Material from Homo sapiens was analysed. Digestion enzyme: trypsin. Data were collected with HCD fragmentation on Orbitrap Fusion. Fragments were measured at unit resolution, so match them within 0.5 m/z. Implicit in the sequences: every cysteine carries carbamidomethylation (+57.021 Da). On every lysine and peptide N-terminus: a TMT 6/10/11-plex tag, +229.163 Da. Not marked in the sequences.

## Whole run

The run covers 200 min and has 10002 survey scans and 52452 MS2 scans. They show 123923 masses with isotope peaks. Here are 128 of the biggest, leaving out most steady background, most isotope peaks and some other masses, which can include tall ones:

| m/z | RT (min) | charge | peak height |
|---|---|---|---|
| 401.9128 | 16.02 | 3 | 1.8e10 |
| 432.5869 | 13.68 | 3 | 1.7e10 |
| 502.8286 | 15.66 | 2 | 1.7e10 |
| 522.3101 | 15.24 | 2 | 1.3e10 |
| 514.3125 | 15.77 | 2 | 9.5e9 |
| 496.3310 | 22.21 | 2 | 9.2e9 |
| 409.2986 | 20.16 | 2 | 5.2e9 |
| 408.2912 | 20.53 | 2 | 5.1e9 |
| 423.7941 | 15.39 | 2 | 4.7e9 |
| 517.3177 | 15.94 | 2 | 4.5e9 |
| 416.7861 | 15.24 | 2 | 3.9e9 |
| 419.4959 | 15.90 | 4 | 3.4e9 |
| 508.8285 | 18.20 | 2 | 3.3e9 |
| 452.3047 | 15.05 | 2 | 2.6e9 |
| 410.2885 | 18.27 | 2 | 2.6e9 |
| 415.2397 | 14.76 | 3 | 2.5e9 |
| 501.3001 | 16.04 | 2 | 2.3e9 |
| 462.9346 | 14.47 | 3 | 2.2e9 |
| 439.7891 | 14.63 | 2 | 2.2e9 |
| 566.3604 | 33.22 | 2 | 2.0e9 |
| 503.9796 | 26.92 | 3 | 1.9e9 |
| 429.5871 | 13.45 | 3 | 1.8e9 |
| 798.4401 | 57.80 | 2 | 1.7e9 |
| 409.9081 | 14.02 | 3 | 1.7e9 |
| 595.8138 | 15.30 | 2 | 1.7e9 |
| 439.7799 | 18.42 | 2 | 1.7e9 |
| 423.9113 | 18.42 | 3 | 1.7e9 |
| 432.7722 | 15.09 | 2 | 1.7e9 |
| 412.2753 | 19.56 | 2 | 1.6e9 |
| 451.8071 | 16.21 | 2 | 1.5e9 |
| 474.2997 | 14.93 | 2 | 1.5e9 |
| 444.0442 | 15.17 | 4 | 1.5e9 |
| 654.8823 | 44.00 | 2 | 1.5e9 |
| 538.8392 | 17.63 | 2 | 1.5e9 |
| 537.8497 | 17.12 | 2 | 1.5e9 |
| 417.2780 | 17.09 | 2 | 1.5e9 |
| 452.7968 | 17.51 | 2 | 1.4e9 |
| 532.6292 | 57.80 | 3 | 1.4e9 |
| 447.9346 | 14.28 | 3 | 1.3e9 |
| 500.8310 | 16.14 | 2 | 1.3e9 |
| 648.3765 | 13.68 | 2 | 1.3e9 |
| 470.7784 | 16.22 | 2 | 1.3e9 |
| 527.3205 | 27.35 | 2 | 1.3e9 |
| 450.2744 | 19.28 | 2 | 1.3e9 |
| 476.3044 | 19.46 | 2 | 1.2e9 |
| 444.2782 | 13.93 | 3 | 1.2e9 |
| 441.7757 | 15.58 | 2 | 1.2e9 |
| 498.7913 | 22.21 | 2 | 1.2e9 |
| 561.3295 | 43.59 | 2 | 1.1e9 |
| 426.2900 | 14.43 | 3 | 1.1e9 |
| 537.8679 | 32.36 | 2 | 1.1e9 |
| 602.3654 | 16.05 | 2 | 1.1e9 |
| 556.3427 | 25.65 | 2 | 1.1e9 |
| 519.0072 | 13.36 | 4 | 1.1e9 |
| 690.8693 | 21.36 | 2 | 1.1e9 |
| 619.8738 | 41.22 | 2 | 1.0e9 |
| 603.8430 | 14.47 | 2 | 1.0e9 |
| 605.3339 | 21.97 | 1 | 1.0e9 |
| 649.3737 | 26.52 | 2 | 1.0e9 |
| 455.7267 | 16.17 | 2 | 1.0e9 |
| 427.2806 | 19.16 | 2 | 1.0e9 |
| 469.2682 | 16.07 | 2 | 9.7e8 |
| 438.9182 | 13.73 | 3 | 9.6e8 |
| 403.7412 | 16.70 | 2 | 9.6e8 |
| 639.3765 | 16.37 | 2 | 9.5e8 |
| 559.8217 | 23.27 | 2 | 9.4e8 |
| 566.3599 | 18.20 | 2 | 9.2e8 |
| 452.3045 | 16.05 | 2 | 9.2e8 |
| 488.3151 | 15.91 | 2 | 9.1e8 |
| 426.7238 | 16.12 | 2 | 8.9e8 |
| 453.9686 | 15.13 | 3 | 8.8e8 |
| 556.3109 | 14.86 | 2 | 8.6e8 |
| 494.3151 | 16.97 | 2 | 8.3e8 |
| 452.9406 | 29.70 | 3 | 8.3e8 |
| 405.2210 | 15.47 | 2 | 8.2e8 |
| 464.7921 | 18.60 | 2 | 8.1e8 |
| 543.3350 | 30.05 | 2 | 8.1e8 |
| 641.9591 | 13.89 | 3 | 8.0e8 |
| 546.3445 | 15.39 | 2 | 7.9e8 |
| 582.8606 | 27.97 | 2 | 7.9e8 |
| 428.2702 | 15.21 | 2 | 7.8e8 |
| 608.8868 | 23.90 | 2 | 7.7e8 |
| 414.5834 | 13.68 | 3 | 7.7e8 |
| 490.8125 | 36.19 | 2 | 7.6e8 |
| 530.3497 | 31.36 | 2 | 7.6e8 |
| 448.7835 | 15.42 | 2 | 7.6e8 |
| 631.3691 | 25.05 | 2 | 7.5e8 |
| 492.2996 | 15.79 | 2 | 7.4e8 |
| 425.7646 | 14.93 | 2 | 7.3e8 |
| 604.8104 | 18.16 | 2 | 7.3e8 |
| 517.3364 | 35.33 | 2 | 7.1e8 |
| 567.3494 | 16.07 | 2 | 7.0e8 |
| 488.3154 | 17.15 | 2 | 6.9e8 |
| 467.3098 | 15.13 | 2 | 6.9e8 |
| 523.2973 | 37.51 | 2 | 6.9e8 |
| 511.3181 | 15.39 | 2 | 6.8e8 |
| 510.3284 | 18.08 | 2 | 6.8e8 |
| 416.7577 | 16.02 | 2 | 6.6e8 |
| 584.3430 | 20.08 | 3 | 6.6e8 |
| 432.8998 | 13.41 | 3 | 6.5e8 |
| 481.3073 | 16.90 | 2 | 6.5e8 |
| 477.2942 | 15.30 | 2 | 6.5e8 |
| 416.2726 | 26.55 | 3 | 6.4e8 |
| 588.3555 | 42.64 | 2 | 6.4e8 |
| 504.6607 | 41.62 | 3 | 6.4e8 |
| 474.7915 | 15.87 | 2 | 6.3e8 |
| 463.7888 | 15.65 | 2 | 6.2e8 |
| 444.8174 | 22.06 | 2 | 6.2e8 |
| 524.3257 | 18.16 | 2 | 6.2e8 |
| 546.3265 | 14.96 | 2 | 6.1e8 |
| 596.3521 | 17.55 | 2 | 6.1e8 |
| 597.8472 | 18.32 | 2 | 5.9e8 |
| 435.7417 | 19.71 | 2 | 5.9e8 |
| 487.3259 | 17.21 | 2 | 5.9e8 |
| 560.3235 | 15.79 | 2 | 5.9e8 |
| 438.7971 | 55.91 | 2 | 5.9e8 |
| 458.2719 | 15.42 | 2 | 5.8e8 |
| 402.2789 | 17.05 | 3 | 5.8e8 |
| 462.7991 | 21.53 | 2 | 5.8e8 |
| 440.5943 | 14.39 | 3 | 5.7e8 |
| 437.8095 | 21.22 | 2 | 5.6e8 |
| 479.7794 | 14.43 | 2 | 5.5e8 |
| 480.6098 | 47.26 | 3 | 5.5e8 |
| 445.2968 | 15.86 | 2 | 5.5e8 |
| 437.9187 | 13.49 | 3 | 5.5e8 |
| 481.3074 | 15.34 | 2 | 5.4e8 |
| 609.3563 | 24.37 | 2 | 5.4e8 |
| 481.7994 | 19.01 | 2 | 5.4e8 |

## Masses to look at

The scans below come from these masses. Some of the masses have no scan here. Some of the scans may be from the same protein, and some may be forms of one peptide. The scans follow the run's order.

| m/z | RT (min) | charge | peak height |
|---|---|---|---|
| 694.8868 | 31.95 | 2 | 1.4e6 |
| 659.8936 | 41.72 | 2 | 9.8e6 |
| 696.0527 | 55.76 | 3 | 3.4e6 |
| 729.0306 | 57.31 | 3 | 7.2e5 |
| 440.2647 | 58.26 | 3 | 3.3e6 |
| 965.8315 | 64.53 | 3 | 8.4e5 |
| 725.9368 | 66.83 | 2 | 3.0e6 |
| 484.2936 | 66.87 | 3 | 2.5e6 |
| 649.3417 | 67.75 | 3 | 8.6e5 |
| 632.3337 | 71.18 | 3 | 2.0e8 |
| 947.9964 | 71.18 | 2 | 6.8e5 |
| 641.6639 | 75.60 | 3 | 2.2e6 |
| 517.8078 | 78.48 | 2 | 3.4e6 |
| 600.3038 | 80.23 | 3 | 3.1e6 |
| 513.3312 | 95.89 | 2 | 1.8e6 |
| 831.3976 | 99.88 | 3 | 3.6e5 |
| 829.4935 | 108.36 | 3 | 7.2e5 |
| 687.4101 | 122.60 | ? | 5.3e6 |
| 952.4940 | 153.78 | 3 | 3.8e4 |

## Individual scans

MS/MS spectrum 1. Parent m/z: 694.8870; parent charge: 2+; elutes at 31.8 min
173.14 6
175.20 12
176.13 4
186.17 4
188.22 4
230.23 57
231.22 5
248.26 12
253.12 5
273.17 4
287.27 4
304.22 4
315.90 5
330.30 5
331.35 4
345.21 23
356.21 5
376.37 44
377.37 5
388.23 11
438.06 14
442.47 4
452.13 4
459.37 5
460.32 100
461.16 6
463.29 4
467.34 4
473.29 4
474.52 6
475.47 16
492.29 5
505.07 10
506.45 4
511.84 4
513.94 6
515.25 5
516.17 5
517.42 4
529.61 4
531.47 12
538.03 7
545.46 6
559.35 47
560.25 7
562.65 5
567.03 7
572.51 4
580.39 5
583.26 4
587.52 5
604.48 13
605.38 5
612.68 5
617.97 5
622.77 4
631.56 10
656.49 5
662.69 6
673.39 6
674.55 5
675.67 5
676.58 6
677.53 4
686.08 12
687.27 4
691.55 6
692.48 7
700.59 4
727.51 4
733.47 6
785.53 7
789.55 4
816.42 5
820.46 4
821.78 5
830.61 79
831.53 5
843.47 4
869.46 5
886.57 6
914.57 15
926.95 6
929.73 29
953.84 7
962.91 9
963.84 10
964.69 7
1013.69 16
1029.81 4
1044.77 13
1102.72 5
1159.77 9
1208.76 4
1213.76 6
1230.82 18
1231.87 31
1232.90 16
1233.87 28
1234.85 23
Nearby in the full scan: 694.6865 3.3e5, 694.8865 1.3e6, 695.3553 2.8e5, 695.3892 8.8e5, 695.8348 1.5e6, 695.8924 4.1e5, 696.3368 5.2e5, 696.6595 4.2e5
Putative peptide: DDVPEEVK
Confidence in the match: confident
From: Mitochondrial tRNA methylthiotransferase CDK5RAP1 (CDK5RAP1, Q96SZ6)
Interpreted peaks:
- b2, 460.32
- y5, 830.61
- b3, 559.35
- y1, 376.37
- y6, 929.73
- b1, 345.21
- b7, 1013.69
- y2, 475.47
- b6, 914.57
- y3, 604.48
- y7, 1044.77
- precursor-H2O^2, 686.08
- a3, 531.47
- b5, 785.53
- b3+i, 560.25
- a6, 886.57
- y4, 733.47
- b2+i, 461.16
- y5+i, 831.53
- y3-NH3, 587.52
- b4, 656.49
- y3+i, 605.38
- y1+i, 377.37

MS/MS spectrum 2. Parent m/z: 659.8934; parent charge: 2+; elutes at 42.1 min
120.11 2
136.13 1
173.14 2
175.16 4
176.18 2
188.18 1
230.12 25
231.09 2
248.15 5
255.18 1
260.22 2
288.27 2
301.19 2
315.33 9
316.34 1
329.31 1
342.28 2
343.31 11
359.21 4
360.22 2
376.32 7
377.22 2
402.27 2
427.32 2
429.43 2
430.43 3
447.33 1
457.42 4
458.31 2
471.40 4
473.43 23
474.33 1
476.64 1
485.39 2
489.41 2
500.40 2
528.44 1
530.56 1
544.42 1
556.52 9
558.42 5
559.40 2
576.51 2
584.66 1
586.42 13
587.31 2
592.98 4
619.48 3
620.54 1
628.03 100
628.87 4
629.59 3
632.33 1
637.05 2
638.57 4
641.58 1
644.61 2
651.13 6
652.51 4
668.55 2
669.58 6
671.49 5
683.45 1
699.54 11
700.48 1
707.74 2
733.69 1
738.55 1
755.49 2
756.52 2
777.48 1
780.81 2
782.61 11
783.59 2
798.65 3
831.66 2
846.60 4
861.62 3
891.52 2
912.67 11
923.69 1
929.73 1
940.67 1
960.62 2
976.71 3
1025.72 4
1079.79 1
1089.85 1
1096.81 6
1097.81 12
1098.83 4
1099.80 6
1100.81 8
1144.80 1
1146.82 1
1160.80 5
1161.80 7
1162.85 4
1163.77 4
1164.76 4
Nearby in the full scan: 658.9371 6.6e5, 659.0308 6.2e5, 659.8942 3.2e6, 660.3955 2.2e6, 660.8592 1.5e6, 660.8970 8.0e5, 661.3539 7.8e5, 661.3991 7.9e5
Putative peptide: ENFLLARAR
Confidence in the match: likely
From: Transient receptor potential cation channel subfamily M member 4 (TRPM4, Q8TD43), if the peptide is right
Interpreted peaks:
- b2 or y4, 473.43
- y5, 586.42
- y6, 699.54
- precursor-H2O^2, 651.13
- b1, 359.21
- y1, 175.16
- Imm-F, 120.11
- y5+i, 587.31
- y6+i, 700.48

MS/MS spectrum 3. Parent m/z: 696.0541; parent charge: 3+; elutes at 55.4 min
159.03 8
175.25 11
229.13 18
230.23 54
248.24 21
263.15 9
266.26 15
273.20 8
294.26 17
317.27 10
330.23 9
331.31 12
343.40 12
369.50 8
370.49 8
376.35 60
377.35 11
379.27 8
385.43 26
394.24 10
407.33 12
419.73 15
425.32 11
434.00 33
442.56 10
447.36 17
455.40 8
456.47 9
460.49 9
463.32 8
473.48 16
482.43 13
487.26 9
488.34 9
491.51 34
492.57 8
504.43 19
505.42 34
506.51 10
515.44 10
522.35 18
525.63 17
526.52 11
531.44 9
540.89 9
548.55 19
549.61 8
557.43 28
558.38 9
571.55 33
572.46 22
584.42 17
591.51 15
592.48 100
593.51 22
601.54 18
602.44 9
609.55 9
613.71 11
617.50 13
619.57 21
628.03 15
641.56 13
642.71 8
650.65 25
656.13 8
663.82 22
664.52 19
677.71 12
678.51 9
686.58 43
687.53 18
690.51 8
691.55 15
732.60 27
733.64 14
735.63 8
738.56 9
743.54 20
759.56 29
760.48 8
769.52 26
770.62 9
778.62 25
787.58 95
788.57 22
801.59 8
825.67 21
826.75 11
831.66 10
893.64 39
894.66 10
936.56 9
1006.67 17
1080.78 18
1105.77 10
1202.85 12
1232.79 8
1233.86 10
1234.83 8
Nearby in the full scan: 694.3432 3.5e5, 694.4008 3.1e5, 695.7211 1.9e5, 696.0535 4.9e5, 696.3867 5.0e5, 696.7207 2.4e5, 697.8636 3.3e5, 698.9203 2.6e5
Putative peptide: SPTGNTPPVIDSVSEK
Confidence in the match: confident
From: Adenomatous polyposis coli protein (APC, P25054)
Interpreted peaks:
- y3, 592.48
- b6, 787.58
- y1, 376.35
- b5, 686.58
- y6, 893.64
- b8^2, 491.51
- y2, 505.42
- a6, 759.56
- b6-H2O, 769.52
- y10^2, 650.65
- y5, 778.62
- b6+i, 788.57
- y3+i, 593.51
- b9, 1080.78
- b5+i, 687.53
- y7, 1006.67
- y4, 691.55
- y9, 1202.85
- y1+i, 377.35
- y2+i, 506.51
- b1, 317.27
- y6+i, 894.66
- b3, 515.44
- y8, 1105.77
- b9^2, 540.89
- b6-H2O+i, 770.62

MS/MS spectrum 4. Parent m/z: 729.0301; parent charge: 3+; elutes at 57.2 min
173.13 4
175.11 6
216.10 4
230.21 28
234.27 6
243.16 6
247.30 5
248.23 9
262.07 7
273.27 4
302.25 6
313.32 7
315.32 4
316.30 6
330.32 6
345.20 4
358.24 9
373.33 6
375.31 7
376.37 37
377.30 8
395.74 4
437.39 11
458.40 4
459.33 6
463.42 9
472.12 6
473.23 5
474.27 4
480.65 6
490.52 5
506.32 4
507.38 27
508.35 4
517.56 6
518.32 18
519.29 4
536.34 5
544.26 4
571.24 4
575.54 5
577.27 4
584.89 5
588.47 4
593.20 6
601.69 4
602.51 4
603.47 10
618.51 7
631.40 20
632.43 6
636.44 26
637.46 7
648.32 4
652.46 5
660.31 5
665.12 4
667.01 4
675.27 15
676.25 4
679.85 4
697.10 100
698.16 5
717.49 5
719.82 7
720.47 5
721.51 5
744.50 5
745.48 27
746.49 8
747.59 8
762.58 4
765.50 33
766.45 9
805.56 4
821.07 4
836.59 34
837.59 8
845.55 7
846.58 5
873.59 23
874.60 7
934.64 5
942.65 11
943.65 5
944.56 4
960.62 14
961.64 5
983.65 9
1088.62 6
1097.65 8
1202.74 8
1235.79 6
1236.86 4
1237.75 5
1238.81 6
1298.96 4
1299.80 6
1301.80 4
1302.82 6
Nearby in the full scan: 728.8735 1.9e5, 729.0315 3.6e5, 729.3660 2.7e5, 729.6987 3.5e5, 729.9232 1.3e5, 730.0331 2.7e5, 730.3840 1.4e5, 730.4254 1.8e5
Putative peptide: QCLNQSQNFAEEMK
Confidence in the match: confident
From: Centromere protein F (CENPF, P49454)
Interpreted peaks:
- y1, 376.37
- y5, 836.59
- y4, 765.50
- y2, 507.38
- b4, 745.48
- y3, 636.44
- b5, 873.59
- b3, 631.40
- b2, 518.32
- b9^2, 675.27
- b6, 960.62
- b5^2, 437.39
- b6-H2O, 942.65
- a3, 603.47
- y4+i, 766.45
- b1, 358.24
- y6, 983.65
- b8, 1202.74
- y5+i, 837.59
- b4+i, 746.49
- y1+i, 377.30
- y7, 1097.65
- b5+i, 874.60
- y3+i, 637.46
- a1, 330.32
- b7, 1088.62
- b3+i, 632.43
- b6+i, 961.64
- b6-H2O+i, 943.65
- y2+i, 508.35
- b2+i, 519.29

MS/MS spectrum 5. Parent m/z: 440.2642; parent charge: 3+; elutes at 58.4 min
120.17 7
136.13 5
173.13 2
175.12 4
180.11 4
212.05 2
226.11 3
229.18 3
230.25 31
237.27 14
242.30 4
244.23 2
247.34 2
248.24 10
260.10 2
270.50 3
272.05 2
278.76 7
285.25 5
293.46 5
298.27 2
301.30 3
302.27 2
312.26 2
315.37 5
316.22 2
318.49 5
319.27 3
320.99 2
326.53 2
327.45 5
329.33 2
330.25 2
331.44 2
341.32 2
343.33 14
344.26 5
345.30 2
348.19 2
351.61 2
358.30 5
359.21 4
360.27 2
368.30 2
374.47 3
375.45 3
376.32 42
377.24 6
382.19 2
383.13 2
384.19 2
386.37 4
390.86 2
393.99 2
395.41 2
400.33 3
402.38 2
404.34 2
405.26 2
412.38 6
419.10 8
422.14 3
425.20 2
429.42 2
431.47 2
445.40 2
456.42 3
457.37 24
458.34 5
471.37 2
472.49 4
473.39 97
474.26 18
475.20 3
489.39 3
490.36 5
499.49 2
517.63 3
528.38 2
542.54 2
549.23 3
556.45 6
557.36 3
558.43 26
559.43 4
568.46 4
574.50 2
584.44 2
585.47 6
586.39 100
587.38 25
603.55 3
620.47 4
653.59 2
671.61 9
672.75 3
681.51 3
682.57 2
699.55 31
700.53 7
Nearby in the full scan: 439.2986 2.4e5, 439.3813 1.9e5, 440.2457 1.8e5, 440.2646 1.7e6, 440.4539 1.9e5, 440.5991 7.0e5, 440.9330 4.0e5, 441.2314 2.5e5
Putative peptide: ENFLLARAR
Confidence in the match: likely
From: Transient receptor potential cation channel subfamily M member 4 (TRPM4, Q8TD43), if the peptide is right
Interpreted peaks:
- y5, 586.39
- y4 or b2, 473.39
- y6, 699.55
- y5+i, 587.38
- y4^2, 237.27
- Imm-F, 120.17
- y6+i, 700.53
- b3, 620.47
- y1, 175.12

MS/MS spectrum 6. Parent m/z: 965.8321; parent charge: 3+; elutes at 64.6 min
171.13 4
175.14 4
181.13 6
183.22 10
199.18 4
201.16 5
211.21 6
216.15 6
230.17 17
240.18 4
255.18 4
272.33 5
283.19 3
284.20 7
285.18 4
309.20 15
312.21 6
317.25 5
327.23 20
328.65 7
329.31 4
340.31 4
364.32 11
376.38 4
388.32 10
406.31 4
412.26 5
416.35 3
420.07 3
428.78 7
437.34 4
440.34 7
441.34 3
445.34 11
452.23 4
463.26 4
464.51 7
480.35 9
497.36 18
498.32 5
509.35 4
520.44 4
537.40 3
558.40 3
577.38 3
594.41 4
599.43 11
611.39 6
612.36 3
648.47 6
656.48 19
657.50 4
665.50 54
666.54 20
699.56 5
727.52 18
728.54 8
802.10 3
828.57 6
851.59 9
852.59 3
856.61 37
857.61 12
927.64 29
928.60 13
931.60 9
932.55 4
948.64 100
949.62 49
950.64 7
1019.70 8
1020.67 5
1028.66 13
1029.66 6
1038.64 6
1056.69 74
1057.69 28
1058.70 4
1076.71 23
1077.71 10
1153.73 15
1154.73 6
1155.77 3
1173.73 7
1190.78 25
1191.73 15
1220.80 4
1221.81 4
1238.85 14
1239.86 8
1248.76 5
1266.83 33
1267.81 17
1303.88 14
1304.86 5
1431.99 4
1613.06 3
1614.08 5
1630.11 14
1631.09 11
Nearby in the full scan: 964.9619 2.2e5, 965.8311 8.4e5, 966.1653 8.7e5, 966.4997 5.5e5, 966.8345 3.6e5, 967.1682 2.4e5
Putative peptide: SAGPGGAEAEPLPTQLNGAPGEPAPAGPR
Confidence in the match: confident
From: Alpha-2A adrenergic receptor (ADRA2A, P08913)
Interpreted peaks:
- y10, 948.64
- b10, 1056.69
- y7, 665.50
- y10+i, 949.62
- b8, 856.61
- b12, 1266.83
- b9, 927.64
- b10+i, 1057.69
- y13, 1190.78
- y12, 1076.71
- y7+i, 666.54
- b6, 656.48
- b7, 727.52
- y5, 497.36
- b12+i, 1267.81
- y13+i, 1191.73
- b11, 1153.73
- y17, 1630.11
- a12, 1238.85
- y14 or b27-H2O^2, 1303.88
- b9+i, 928.60
- a10, 1028.66
- b8+i, 857.61
- b3, 445.34
- y17+i, 1631.09
- b7^2, 364.32
- b5, 599.43
- b2, 388.32
- y12+i, 1077.71
- y5-NH3, 480.35
- y10-NH3, 931.60
- y9, 851.59
- y11, 1019.70
- b7+i, 728.54
- y13-NH3, 1173.73
- b11+i, 1154.73
- b10-H2O, 1038.64
- a8, 828.57
- y7-NH3, 648.47
- y5+i, 498.32
- a7, 699.56
- y2, 272.33
- y3, 329.31
- y10-NH3+i, 932.55
- b6+i, 657.50
- y15, 1431.99
- y9+i, 852.59

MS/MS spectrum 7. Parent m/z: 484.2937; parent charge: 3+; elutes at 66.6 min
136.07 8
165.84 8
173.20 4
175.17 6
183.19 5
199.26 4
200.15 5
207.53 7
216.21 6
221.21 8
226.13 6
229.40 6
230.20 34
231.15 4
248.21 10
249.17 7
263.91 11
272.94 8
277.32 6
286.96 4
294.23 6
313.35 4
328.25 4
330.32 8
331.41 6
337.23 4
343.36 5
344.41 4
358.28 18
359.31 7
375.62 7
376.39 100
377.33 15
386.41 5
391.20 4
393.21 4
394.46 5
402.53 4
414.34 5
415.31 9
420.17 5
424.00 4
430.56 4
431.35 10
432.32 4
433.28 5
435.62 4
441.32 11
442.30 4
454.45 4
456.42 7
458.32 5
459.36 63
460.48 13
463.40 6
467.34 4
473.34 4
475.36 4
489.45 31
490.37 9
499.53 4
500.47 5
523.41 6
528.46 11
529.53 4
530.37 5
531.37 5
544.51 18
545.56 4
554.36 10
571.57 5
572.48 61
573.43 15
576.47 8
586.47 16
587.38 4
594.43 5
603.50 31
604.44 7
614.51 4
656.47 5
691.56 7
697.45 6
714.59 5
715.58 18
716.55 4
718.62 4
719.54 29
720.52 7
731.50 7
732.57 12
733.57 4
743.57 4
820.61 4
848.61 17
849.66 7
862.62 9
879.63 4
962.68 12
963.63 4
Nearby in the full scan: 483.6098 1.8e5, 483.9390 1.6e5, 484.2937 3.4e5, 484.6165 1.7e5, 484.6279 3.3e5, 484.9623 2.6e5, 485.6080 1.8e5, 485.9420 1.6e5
Putative peptide: QTIFENLK
Confidence in the match: confident
From: Histone deacetylase 3 (HDAC3, O15379)
Interpreted peaks:
- y1, 376.39
- b2, 459.36
- b3, 572.48
- b2^2, 230.20
- y3, 603.50
- y2, 489.45
- b4, 719.54
- a3, 544.51
- b5, 848.61
- y3-NH3, 586.47
- y1+i, 377.33
- b3+i, 573.43
- b2+i, 460.48
- b6, 962.68
- y4, 732.57
- b2-H2O, 441.32
- a2, 431.35
- b3-H2O, 554.36
- y5-NH3, 862.62
- y2+i, 490.37
- a1, 330.32
- b4+i, 720.52
- y3+i, 604.44
- b5+i, 849.66
- y3-NH3+i, 587.38
- y5, 879.63
- b6+i, 963.63
- y4+i, 733.57

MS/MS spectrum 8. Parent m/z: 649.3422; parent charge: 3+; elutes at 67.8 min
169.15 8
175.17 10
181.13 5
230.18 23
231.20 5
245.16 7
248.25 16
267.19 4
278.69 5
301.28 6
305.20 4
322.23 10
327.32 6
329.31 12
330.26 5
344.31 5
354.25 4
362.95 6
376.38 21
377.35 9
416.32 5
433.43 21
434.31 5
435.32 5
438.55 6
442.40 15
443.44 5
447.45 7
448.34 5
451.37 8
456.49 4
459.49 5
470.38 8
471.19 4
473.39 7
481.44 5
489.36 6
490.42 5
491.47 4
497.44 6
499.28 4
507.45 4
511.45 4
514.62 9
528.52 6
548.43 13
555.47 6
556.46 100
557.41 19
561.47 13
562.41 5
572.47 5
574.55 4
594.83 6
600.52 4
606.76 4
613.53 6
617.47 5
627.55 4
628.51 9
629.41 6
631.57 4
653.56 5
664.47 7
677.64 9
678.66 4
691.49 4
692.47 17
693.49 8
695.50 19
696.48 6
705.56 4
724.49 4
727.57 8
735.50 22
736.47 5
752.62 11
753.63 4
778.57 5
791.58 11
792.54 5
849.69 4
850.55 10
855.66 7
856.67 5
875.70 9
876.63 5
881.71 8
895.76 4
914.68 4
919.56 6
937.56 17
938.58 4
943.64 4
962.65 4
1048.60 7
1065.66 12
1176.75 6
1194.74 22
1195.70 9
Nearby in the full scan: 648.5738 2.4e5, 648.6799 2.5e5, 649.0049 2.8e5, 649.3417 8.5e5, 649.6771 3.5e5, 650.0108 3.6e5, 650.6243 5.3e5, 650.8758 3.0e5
Putative peptide: VINPVEQSDANVEFR
Confidence in the match: confident
From: Protein prune homolog 2 (PRUNE2, Q8WUY3)
Interpreted peaks:
- b3, 556.46
- y6, 735.50
- y10, 1194.74
- y3-H2O, 433.43
- b3+i, 557.41
- y8, 937.56
- b2, 442.40
- y9, 1065.66
- b1, 329.31
- b5, 752.62
- y2, 322.23
- y1, 175.17
- y7, 850.55
- y10+i, 1195.70
- y3, 451.37
- b6, 881.71
- y5, 664.47
- a3, 528.52
- b2+i, 443.44
- b4, 653.56
- y6+i, 736.47
- y8+i, 938.58
- b5+i, 753.63

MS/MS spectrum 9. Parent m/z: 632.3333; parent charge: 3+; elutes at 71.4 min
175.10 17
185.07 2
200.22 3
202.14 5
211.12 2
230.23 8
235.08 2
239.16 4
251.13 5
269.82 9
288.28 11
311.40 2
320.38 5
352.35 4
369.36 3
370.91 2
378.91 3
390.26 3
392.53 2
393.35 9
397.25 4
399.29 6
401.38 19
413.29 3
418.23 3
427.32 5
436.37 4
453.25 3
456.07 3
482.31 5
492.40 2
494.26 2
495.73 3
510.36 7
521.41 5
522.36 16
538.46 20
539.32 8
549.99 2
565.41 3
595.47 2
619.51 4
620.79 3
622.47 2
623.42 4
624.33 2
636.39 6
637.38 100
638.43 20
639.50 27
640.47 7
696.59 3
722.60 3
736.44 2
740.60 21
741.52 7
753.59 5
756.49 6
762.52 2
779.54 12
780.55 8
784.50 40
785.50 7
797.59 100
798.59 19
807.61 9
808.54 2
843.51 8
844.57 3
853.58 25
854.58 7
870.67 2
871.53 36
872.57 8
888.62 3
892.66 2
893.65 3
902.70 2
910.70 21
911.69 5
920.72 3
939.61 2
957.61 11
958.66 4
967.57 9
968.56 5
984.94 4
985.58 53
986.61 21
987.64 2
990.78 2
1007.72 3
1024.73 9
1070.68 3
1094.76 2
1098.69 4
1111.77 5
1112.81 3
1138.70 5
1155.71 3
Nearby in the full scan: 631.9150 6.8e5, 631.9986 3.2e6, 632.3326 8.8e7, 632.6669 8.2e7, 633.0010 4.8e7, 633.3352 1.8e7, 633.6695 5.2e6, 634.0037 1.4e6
Putative peptide: YEDFSNLGTTHLLR
Confidence in the match: confident
From: Cytochrome b-c1 complex subunit 2, mitochondrial (UQCRC2, P22695)
Interpreted peaks:
- y7, 797.59
- b3, 637.38
- b6, 985.58
- b4, 784.50
- b5, 871.53
- y5, 639.50
- b5-H2O, 853.58
- b6+i, 986.61
- y6, 740.60
- y8, 910.70
- b3+i, 638.43
- y4, 538.46
- y7+i, 798.59
- y3, 401.38
- y1, 175.10
- b2, 522.36
- y7-H2O, 779.54
- a6, 957.61
- y2, 288.28
- y9, 1024.73
- y4^2, 269.82
- b6-H2O, 967.57
- b1, 393.35
- b5+i, 872.57
- a5, 843.51
- y4+i, 539.32
- y5+i, 640.47
- b4+i, 785.50
- b5-H2O+i, 854.58
- y6+i, 741.52
- y8+i, 911.69
- y4-NH3, 521.41
- y10, 1111.77
- b7, 1098.69
- b8, 1155.71
- y10+i, 1112.81
- y5-NH3, 622.47

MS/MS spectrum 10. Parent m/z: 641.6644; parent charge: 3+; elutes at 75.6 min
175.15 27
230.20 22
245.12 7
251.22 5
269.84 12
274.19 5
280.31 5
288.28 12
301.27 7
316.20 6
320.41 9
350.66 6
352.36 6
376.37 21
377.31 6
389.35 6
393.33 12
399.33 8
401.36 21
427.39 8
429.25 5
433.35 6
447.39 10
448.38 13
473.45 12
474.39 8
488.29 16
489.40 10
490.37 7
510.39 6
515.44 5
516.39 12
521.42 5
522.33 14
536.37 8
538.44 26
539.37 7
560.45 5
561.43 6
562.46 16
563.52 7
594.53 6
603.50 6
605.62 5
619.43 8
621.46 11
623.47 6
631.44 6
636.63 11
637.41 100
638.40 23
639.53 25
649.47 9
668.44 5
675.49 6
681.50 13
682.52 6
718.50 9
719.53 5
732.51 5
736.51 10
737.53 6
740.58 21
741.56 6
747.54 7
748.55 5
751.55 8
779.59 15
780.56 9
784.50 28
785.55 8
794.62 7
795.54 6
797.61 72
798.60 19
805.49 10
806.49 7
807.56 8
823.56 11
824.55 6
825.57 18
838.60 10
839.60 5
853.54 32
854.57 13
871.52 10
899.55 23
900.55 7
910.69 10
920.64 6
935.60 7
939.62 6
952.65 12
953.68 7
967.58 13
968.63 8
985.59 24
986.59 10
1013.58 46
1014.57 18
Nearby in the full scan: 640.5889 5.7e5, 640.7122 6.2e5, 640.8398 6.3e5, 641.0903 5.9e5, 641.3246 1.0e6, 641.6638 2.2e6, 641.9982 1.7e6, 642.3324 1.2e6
Compared with scan 9, the neutral mass is about 27.99 Da heavier. Recurring here: scan 9's y2, y3, y4, y4^2, y5, y6, y7 and y8. Shifted by that mass: that scan's b5 to 899.55, b6 to 1013.58.
Putative peptide: YEDFS[Formyl]NLGTTHLLR
Confidence in the match: likely
From: Cytochrome b-c1 complex subunit 2, mitochondrial (UQCRC2, P22695), if the peptide is right
Interpreted peaks:
- b3, 637.41
- y7, 797.61
- b6, 1013.58
- b4, 784.50
- y1, 175.15
- y4, 538.44
- y5, 639.53
- a6, 985.59
- b5, 899.55
- b3+i, 638.40
- y6, 740.58
- y3, 401.36
- y7+i, 798.60
- b6+i, 1014.57
- y7-H2O, 779.59
- b2, 522.33
- b1, 393.33
- y4^2, 269.84
- y2, 288.28
- y5-H2O, 621.46
- a5, 871.52
- y8, 910.69
- y7-H2O+i, 780.56
- y5^2, 320.41
- y7^2, 399.33
- b3-H2O, 619.43
- b4+i, 785.55
- y4+i, 539.37
- b5+i, 900.55
- y6+i, 741.56
- y4-NH3, 521.42

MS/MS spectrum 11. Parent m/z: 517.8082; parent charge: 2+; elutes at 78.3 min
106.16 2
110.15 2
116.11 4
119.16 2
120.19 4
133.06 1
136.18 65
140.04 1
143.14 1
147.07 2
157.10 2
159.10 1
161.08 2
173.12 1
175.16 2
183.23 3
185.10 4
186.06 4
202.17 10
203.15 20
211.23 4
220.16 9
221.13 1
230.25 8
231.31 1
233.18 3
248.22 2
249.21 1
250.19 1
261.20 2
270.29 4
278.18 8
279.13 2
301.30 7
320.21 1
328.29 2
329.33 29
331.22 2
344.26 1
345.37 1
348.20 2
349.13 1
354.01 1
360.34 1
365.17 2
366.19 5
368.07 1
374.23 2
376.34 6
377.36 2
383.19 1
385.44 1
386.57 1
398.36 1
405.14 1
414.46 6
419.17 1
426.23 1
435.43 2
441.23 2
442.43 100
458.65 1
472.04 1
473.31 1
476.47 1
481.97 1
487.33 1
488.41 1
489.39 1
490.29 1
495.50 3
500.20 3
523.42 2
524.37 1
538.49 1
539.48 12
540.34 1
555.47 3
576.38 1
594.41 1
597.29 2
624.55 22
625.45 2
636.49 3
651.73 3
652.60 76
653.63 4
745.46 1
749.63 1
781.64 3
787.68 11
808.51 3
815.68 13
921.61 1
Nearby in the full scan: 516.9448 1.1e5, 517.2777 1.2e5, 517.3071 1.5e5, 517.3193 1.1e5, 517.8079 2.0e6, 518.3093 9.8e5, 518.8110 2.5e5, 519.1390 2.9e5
Putative peptide: VIPLYNS
Confidence in the match: confident
From: Mitochondrial ubiquitin ligase activator of NFKB 1 (MUL1, Q969V5)
Interpreted peaks:
- b2, 442.43
- b4, 652.60
- Imm-Y, 136.18
- b1, 329.33
- a4, 624.55
- y2-NH3, 203.15
- b5, 815.68
- b3, 539.48
- a5, 787.68
- y2-H2O, 202.17
- y2, 220.16
- a1, 301.30
- a2, 414.46
- y3-NH3, 366.19
- b4+i, 653.63
- y3-H2O, 365.17
- b3+i, 540.34

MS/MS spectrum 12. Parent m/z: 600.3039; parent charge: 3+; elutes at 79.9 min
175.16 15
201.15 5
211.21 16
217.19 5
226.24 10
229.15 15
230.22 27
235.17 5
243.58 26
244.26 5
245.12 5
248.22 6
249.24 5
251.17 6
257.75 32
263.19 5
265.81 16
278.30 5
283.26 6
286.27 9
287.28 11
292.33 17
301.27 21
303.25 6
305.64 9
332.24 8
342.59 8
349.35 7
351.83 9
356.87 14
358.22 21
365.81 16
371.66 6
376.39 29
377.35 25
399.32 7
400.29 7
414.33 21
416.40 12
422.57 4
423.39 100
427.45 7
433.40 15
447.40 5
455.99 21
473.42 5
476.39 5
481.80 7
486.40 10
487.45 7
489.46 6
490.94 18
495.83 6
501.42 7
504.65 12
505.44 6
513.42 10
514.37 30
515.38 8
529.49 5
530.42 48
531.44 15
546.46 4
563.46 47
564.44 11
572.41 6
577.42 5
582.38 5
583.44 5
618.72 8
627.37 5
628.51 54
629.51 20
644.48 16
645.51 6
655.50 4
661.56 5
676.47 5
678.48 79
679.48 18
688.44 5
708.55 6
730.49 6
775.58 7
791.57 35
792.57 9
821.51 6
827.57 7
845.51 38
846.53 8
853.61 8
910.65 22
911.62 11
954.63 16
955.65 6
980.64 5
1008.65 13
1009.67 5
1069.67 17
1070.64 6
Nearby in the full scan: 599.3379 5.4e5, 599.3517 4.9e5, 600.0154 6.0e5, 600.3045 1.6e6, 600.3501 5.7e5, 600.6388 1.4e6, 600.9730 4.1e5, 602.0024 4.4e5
Putative peptide: FHSEDYIDFLQR
Confidence in the match: confident
From: Histone deacetylase 3 (HDAC3, O15379)
Interpreted peaks:
- b5^2, 423.39
- y5, 678.48
- y4, 563.46
- b5, 845.51
- y6, 791.57
- b2^2, 257.75
- b2, 514.37
- b3^2, 301.27
- y5+i, 679.48
- y8, 1069.67
- y7, 954.63
- b4^2, 365.81
- y1, 175.16
- b6, 1008.65
- y3, 416.40
- y4+i, 564.44
- a2, 486.40
- y6+i, 792.57
- y2-NH3, 286.27
- b5+i, 846.53
- b2+i, 515.38
- a1, 349.35
- y3-NH3, 399.32
- b5-H2O, 827.57
- y2, 303.25
- b4, 730.49
- y7+i, 955.65
- y8+i, 1070.64
- b3-H2O, 583.44
- b6+i, 1009.67

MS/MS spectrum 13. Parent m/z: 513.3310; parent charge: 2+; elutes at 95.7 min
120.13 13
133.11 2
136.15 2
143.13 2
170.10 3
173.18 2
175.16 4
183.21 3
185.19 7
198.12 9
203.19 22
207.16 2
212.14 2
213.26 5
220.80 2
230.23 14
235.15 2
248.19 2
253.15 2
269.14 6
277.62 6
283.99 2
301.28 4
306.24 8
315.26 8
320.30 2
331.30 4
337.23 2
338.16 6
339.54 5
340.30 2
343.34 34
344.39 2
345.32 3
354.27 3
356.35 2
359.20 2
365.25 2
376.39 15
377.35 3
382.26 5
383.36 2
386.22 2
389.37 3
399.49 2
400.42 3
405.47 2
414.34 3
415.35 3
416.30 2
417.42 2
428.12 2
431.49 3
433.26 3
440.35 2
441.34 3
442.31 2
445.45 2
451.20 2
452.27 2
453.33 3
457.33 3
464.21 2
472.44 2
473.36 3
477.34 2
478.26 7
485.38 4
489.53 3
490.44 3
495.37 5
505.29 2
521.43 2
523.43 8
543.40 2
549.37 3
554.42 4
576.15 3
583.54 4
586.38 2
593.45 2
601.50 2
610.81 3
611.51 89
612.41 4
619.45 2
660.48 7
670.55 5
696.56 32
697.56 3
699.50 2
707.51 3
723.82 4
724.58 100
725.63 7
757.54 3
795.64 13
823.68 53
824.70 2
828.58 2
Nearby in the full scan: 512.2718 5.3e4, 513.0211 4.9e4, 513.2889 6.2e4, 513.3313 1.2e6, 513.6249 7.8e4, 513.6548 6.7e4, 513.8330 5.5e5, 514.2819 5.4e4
Putative peptide: LPNGLVIA
Confidence in the match: confident
From: Cytochrome b-c1 complex subunit 2, mitochondrial (UQCRC2, P22695)
Interpreted peaks:
- b5, 724.58
- b4, 611.51
- b6, 823.68
- b1, 343.34
- a5, 696.56
- y2, 203.19
- a6, 795.64
- b5+i, 725.63
- y2-H2O, 185.19
- b4+i, 612.41
- b3, 554.42
- b5-NH3, 707.51
- b2, 440.35
- b4-H2O, 593.45
- y5, 472.44
- b6+i, 824.70

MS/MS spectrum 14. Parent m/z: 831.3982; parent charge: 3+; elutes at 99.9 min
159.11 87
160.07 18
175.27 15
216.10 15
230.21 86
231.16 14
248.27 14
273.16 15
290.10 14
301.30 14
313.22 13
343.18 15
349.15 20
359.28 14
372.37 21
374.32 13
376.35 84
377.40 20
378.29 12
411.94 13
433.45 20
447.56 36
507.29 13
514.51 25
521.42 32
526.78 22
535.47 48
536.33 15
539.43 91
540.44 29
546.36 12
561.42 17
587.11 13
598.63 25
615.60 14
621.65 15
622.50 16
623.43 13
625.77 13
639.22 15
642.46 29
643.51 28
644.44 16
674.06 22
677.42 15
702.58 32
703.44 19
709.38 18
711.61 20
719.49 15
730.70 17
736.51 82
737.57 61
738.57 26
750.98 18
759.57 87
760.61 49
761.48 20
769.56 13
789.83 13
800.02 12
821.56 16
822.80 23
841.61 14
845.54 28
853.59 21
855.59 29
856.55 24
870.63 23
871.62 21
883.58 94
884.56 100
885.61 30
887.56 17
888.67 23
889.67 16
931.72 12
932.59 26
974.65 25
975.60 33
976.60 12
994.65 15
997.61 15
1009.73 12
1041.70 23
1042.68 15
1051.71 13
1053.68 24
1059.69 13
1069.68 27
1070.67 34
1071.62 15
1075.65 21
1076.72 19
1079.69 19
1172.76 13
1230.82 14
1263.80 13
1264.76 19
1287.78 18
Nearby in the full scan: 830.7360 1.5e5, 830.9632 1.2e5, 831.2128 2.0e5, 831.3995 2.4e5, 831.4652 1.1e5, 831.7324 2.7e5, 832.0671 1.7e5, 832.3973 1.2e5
Putative peptide: AAYSNFWCGMTSQGYYK
Confidence in the match: confident
From: Procollagen galactosyltransferase 1 (COLGALT1, Q8NBJ5)
Interpreted peaks:
- b6, 883.58
- y2, 539.43
- y4, 759.57
- Imm-W, 159.11
- y1, 376.35
- b5, 736.51
- y4+i, 760.61
- b3, 535.47
- y2-H2O, 521.42
- y3, 702.58
- y2+i, 540.44
- a6, 855.59
- b7, 1069.68
- y6, 974.65
- a7, 1041.70
- y7, 1075.65
- b2, 372.37
- y1+i, 377.40
- b10^2, 709.38
- y5, 887.56
- b4, 622.50
- b3+i, 536.33
- b5-NH3, 719.49
- b8^2, 615.60
- b1, 301.30
- y9, 1263.80

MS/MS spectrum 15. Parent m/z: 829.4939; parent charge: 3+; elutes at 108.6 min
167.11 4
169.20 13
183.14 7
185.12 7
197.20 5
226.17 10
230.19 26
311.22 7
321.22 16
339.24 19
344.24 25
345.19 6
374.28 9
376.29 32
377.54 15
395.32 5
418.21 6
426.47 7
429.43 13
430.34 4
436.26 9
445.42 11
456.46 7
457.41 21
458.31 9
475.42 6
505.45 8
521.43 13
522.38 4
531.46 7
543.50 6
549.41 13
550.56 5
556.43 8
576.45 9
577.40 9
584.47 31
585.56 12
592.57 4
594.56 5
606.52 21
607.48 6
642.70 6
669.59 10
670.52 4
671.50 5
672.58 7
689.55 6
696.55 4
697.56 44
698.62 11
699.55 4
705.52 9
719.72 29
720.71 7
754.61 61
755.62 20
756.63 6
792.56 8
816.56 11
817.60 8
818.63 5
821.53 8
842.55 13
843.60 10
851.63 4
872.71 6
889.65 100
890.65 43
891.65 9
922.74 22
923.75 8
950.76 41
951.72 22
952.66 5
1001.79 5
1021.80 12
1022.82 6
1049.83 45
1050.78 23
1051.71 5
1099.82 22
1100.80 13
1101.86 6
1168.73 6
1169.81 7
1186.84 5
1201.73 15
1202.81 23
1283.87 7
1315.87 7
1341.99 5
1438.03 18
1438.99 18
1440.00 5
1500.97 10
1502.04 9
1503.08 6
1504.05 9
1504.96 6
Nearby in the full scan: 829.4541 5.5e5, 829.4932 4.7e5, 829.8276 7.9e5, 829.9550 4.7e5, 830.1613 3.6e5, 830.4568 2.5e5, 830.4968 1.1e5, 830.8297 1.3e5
Putative peptide: GSPLLGPVVPGPSPIPSVTEK
Confidence in the match: confident
From: Centromere protein F (CENPF, P49454)
Interpreted peaks:
- y6, 889.65
- b6, 754.61
- b9, 1049.83
- b5, 697.56
- y6+i, 890.65
- b8, 950.76
- y1, 376.29
- b4, 584.47
- y12^2, 719.72
- b9+i, 1050.78
- y8, 1099.82
- a8, 922.74
- b8+i, 951.72
- y3, 606.52
- b6+i, 755.62
- y12, 1438.03
- y12+i, 1438.99
- a9, 1021.80
- b4+i, 585.56
- y6^2, 445.42
- b5+i, 698.62
- a5, 669.59
- b2, 374.28
- y4, 705.52
- y5, 792.56
- y2, 505.45
- y10, 1283.87
- y9-NH3, 1169.81
- y6-NH3, 872.71
- y3+i, 607.48
- y9-H2O, 1168.73
- y9, 1186.84
- b7, 851.63

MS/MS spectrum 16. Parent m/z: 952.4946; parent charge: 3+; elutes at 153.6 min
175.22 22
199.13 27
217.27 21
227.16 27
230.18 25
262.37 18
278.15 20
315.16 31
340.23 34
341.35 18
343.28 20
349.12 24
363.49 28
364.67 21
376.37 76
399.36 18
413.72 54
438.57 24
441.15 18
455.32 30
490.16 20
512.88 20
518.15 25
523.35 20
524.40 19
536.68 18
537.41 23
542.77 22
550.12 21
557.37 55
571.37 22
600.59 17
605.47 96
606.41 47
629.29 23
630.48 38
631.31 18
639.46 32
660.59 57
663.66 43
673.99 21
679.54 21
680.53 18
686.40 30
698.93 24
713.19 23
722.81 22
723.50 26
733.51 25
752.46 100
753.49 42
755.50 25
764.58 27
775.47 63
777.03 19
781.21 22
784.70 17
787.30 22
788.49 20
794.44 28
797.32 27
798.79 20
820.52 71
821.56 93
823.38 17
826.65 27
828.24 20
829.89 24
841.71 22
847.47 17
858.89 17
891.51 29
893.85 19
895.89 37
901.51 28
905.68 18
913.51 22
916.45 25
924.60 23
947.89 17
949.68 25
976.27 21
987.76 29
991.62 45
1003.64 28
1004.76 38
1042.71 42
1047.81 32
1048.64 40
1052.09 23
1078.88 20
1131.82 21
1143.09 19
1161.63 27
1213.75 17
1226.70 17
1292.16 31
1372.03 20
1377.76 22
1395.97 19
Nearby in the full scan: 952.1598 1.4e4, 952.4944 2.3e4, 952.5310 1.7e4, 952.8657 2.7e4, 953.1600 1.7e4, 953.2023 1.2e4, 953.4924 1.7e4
Putative peptide: LFDFPPTPLEDQFEEPAEFK picked at isotope +1
Confidence in the match: confident
From: Lysine-specific demethylase 6B (KDM6B, O15054)
Interpreted peaks:
- b4, 752.46
- b3, 605.47
- y1, 376.37
- y5, 820.52
- b3+i, 606.41
- b4+i, 753.49
- y15^2, 1003.64
- y4, 723.50
- y6, 949.68
- y16^2, 1052.09
- y2, 523.35
- b1, 343.28
- y2^2, 262.37

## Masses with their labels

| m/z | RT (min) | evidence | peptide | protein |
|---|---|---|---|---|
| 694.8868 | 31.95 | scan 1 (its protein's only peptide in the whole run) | DDVPEEVK | CDK5RAP1 (rests on one peptide) |
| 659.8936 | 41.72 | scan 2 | ENFLLARAR (uncertain) | TRPM4, if the peptide is right |
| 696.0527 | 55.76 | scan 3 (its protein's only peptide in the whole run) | SPTGNTPPVIDSVSEK | APC (rests on one peptide) |
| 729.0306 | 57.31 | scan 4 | QCLNQSQNFAEEMK | CENPF |
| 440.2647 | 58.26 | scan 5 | ENFLLARAR (uncertain) | TRPM4, if the peptide is right |
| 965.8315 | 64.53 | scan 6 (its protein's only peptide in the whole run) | SAGPGGAEAEPLPTQLNGAPGEPAPAGPR | ADRA2A (rests on one peptide) |
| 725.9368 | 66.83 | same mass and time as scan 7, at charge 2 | QTIFENLK | HDAC3 |
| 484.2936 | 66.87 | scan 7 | QTIFENLK | HDAC3 |
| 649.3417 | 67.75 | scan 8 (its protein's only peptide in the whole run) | VINPVEQSDANVEFR | PRUNE2 (rests on one peptide) |
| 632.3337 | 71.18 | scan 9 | YEDFSNLGTTHLLR | UQCRC2 |
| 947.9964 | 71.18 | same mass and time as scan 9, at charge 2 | YEDFSNLGTTHLLR | UQCRC2 |
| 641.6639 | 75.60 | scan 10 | YEDFS[Formyl]NLGTTHLLR (uncertain) | UQCRC2, if the peptide is right |
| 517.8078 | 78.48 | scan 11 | VIPLYNS | MUL1 |
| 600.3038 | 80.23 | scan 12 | FHSEDYIDFLQR | HDAC3 |
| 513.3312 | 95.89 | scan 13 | LPNGLVIA | UQCRC2 |
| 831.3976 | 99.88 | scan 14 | AAYSNFWCGMTSQGYYK | COLGALT1 |
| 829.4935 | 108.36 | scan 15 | GSPLLGPVVPGPSPIPSVTEK | CENPF |
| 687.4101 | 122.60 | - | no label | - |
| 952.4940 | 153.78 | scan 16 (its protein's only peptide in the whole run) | LFDFPPTPLEDQFEEPAEFK picked at isotope +1 | KDM6B (rests on one peptide) |

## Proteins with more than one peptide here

- Scans 4 and 15: 2 peptides of Centromere protein F (CENPF, P49454). These scans cover residues 514-527 and 2899-2919 of its 3114 residues.
- Scans 7 and 12: 2 peptides of Histone deacetylase 3 (HDAC3, O15379). These scans cover residues 61-72 and 360-367 of its 428 residues.
- Scans 9 and 13: 2 peptides of Cytochrome b-c1 complex subunit 2, mitochondrial (UQCRC2, P22695). These scans cover residues 43-50 and 71-84 of its 453 residues. Scan 10 may belong here too.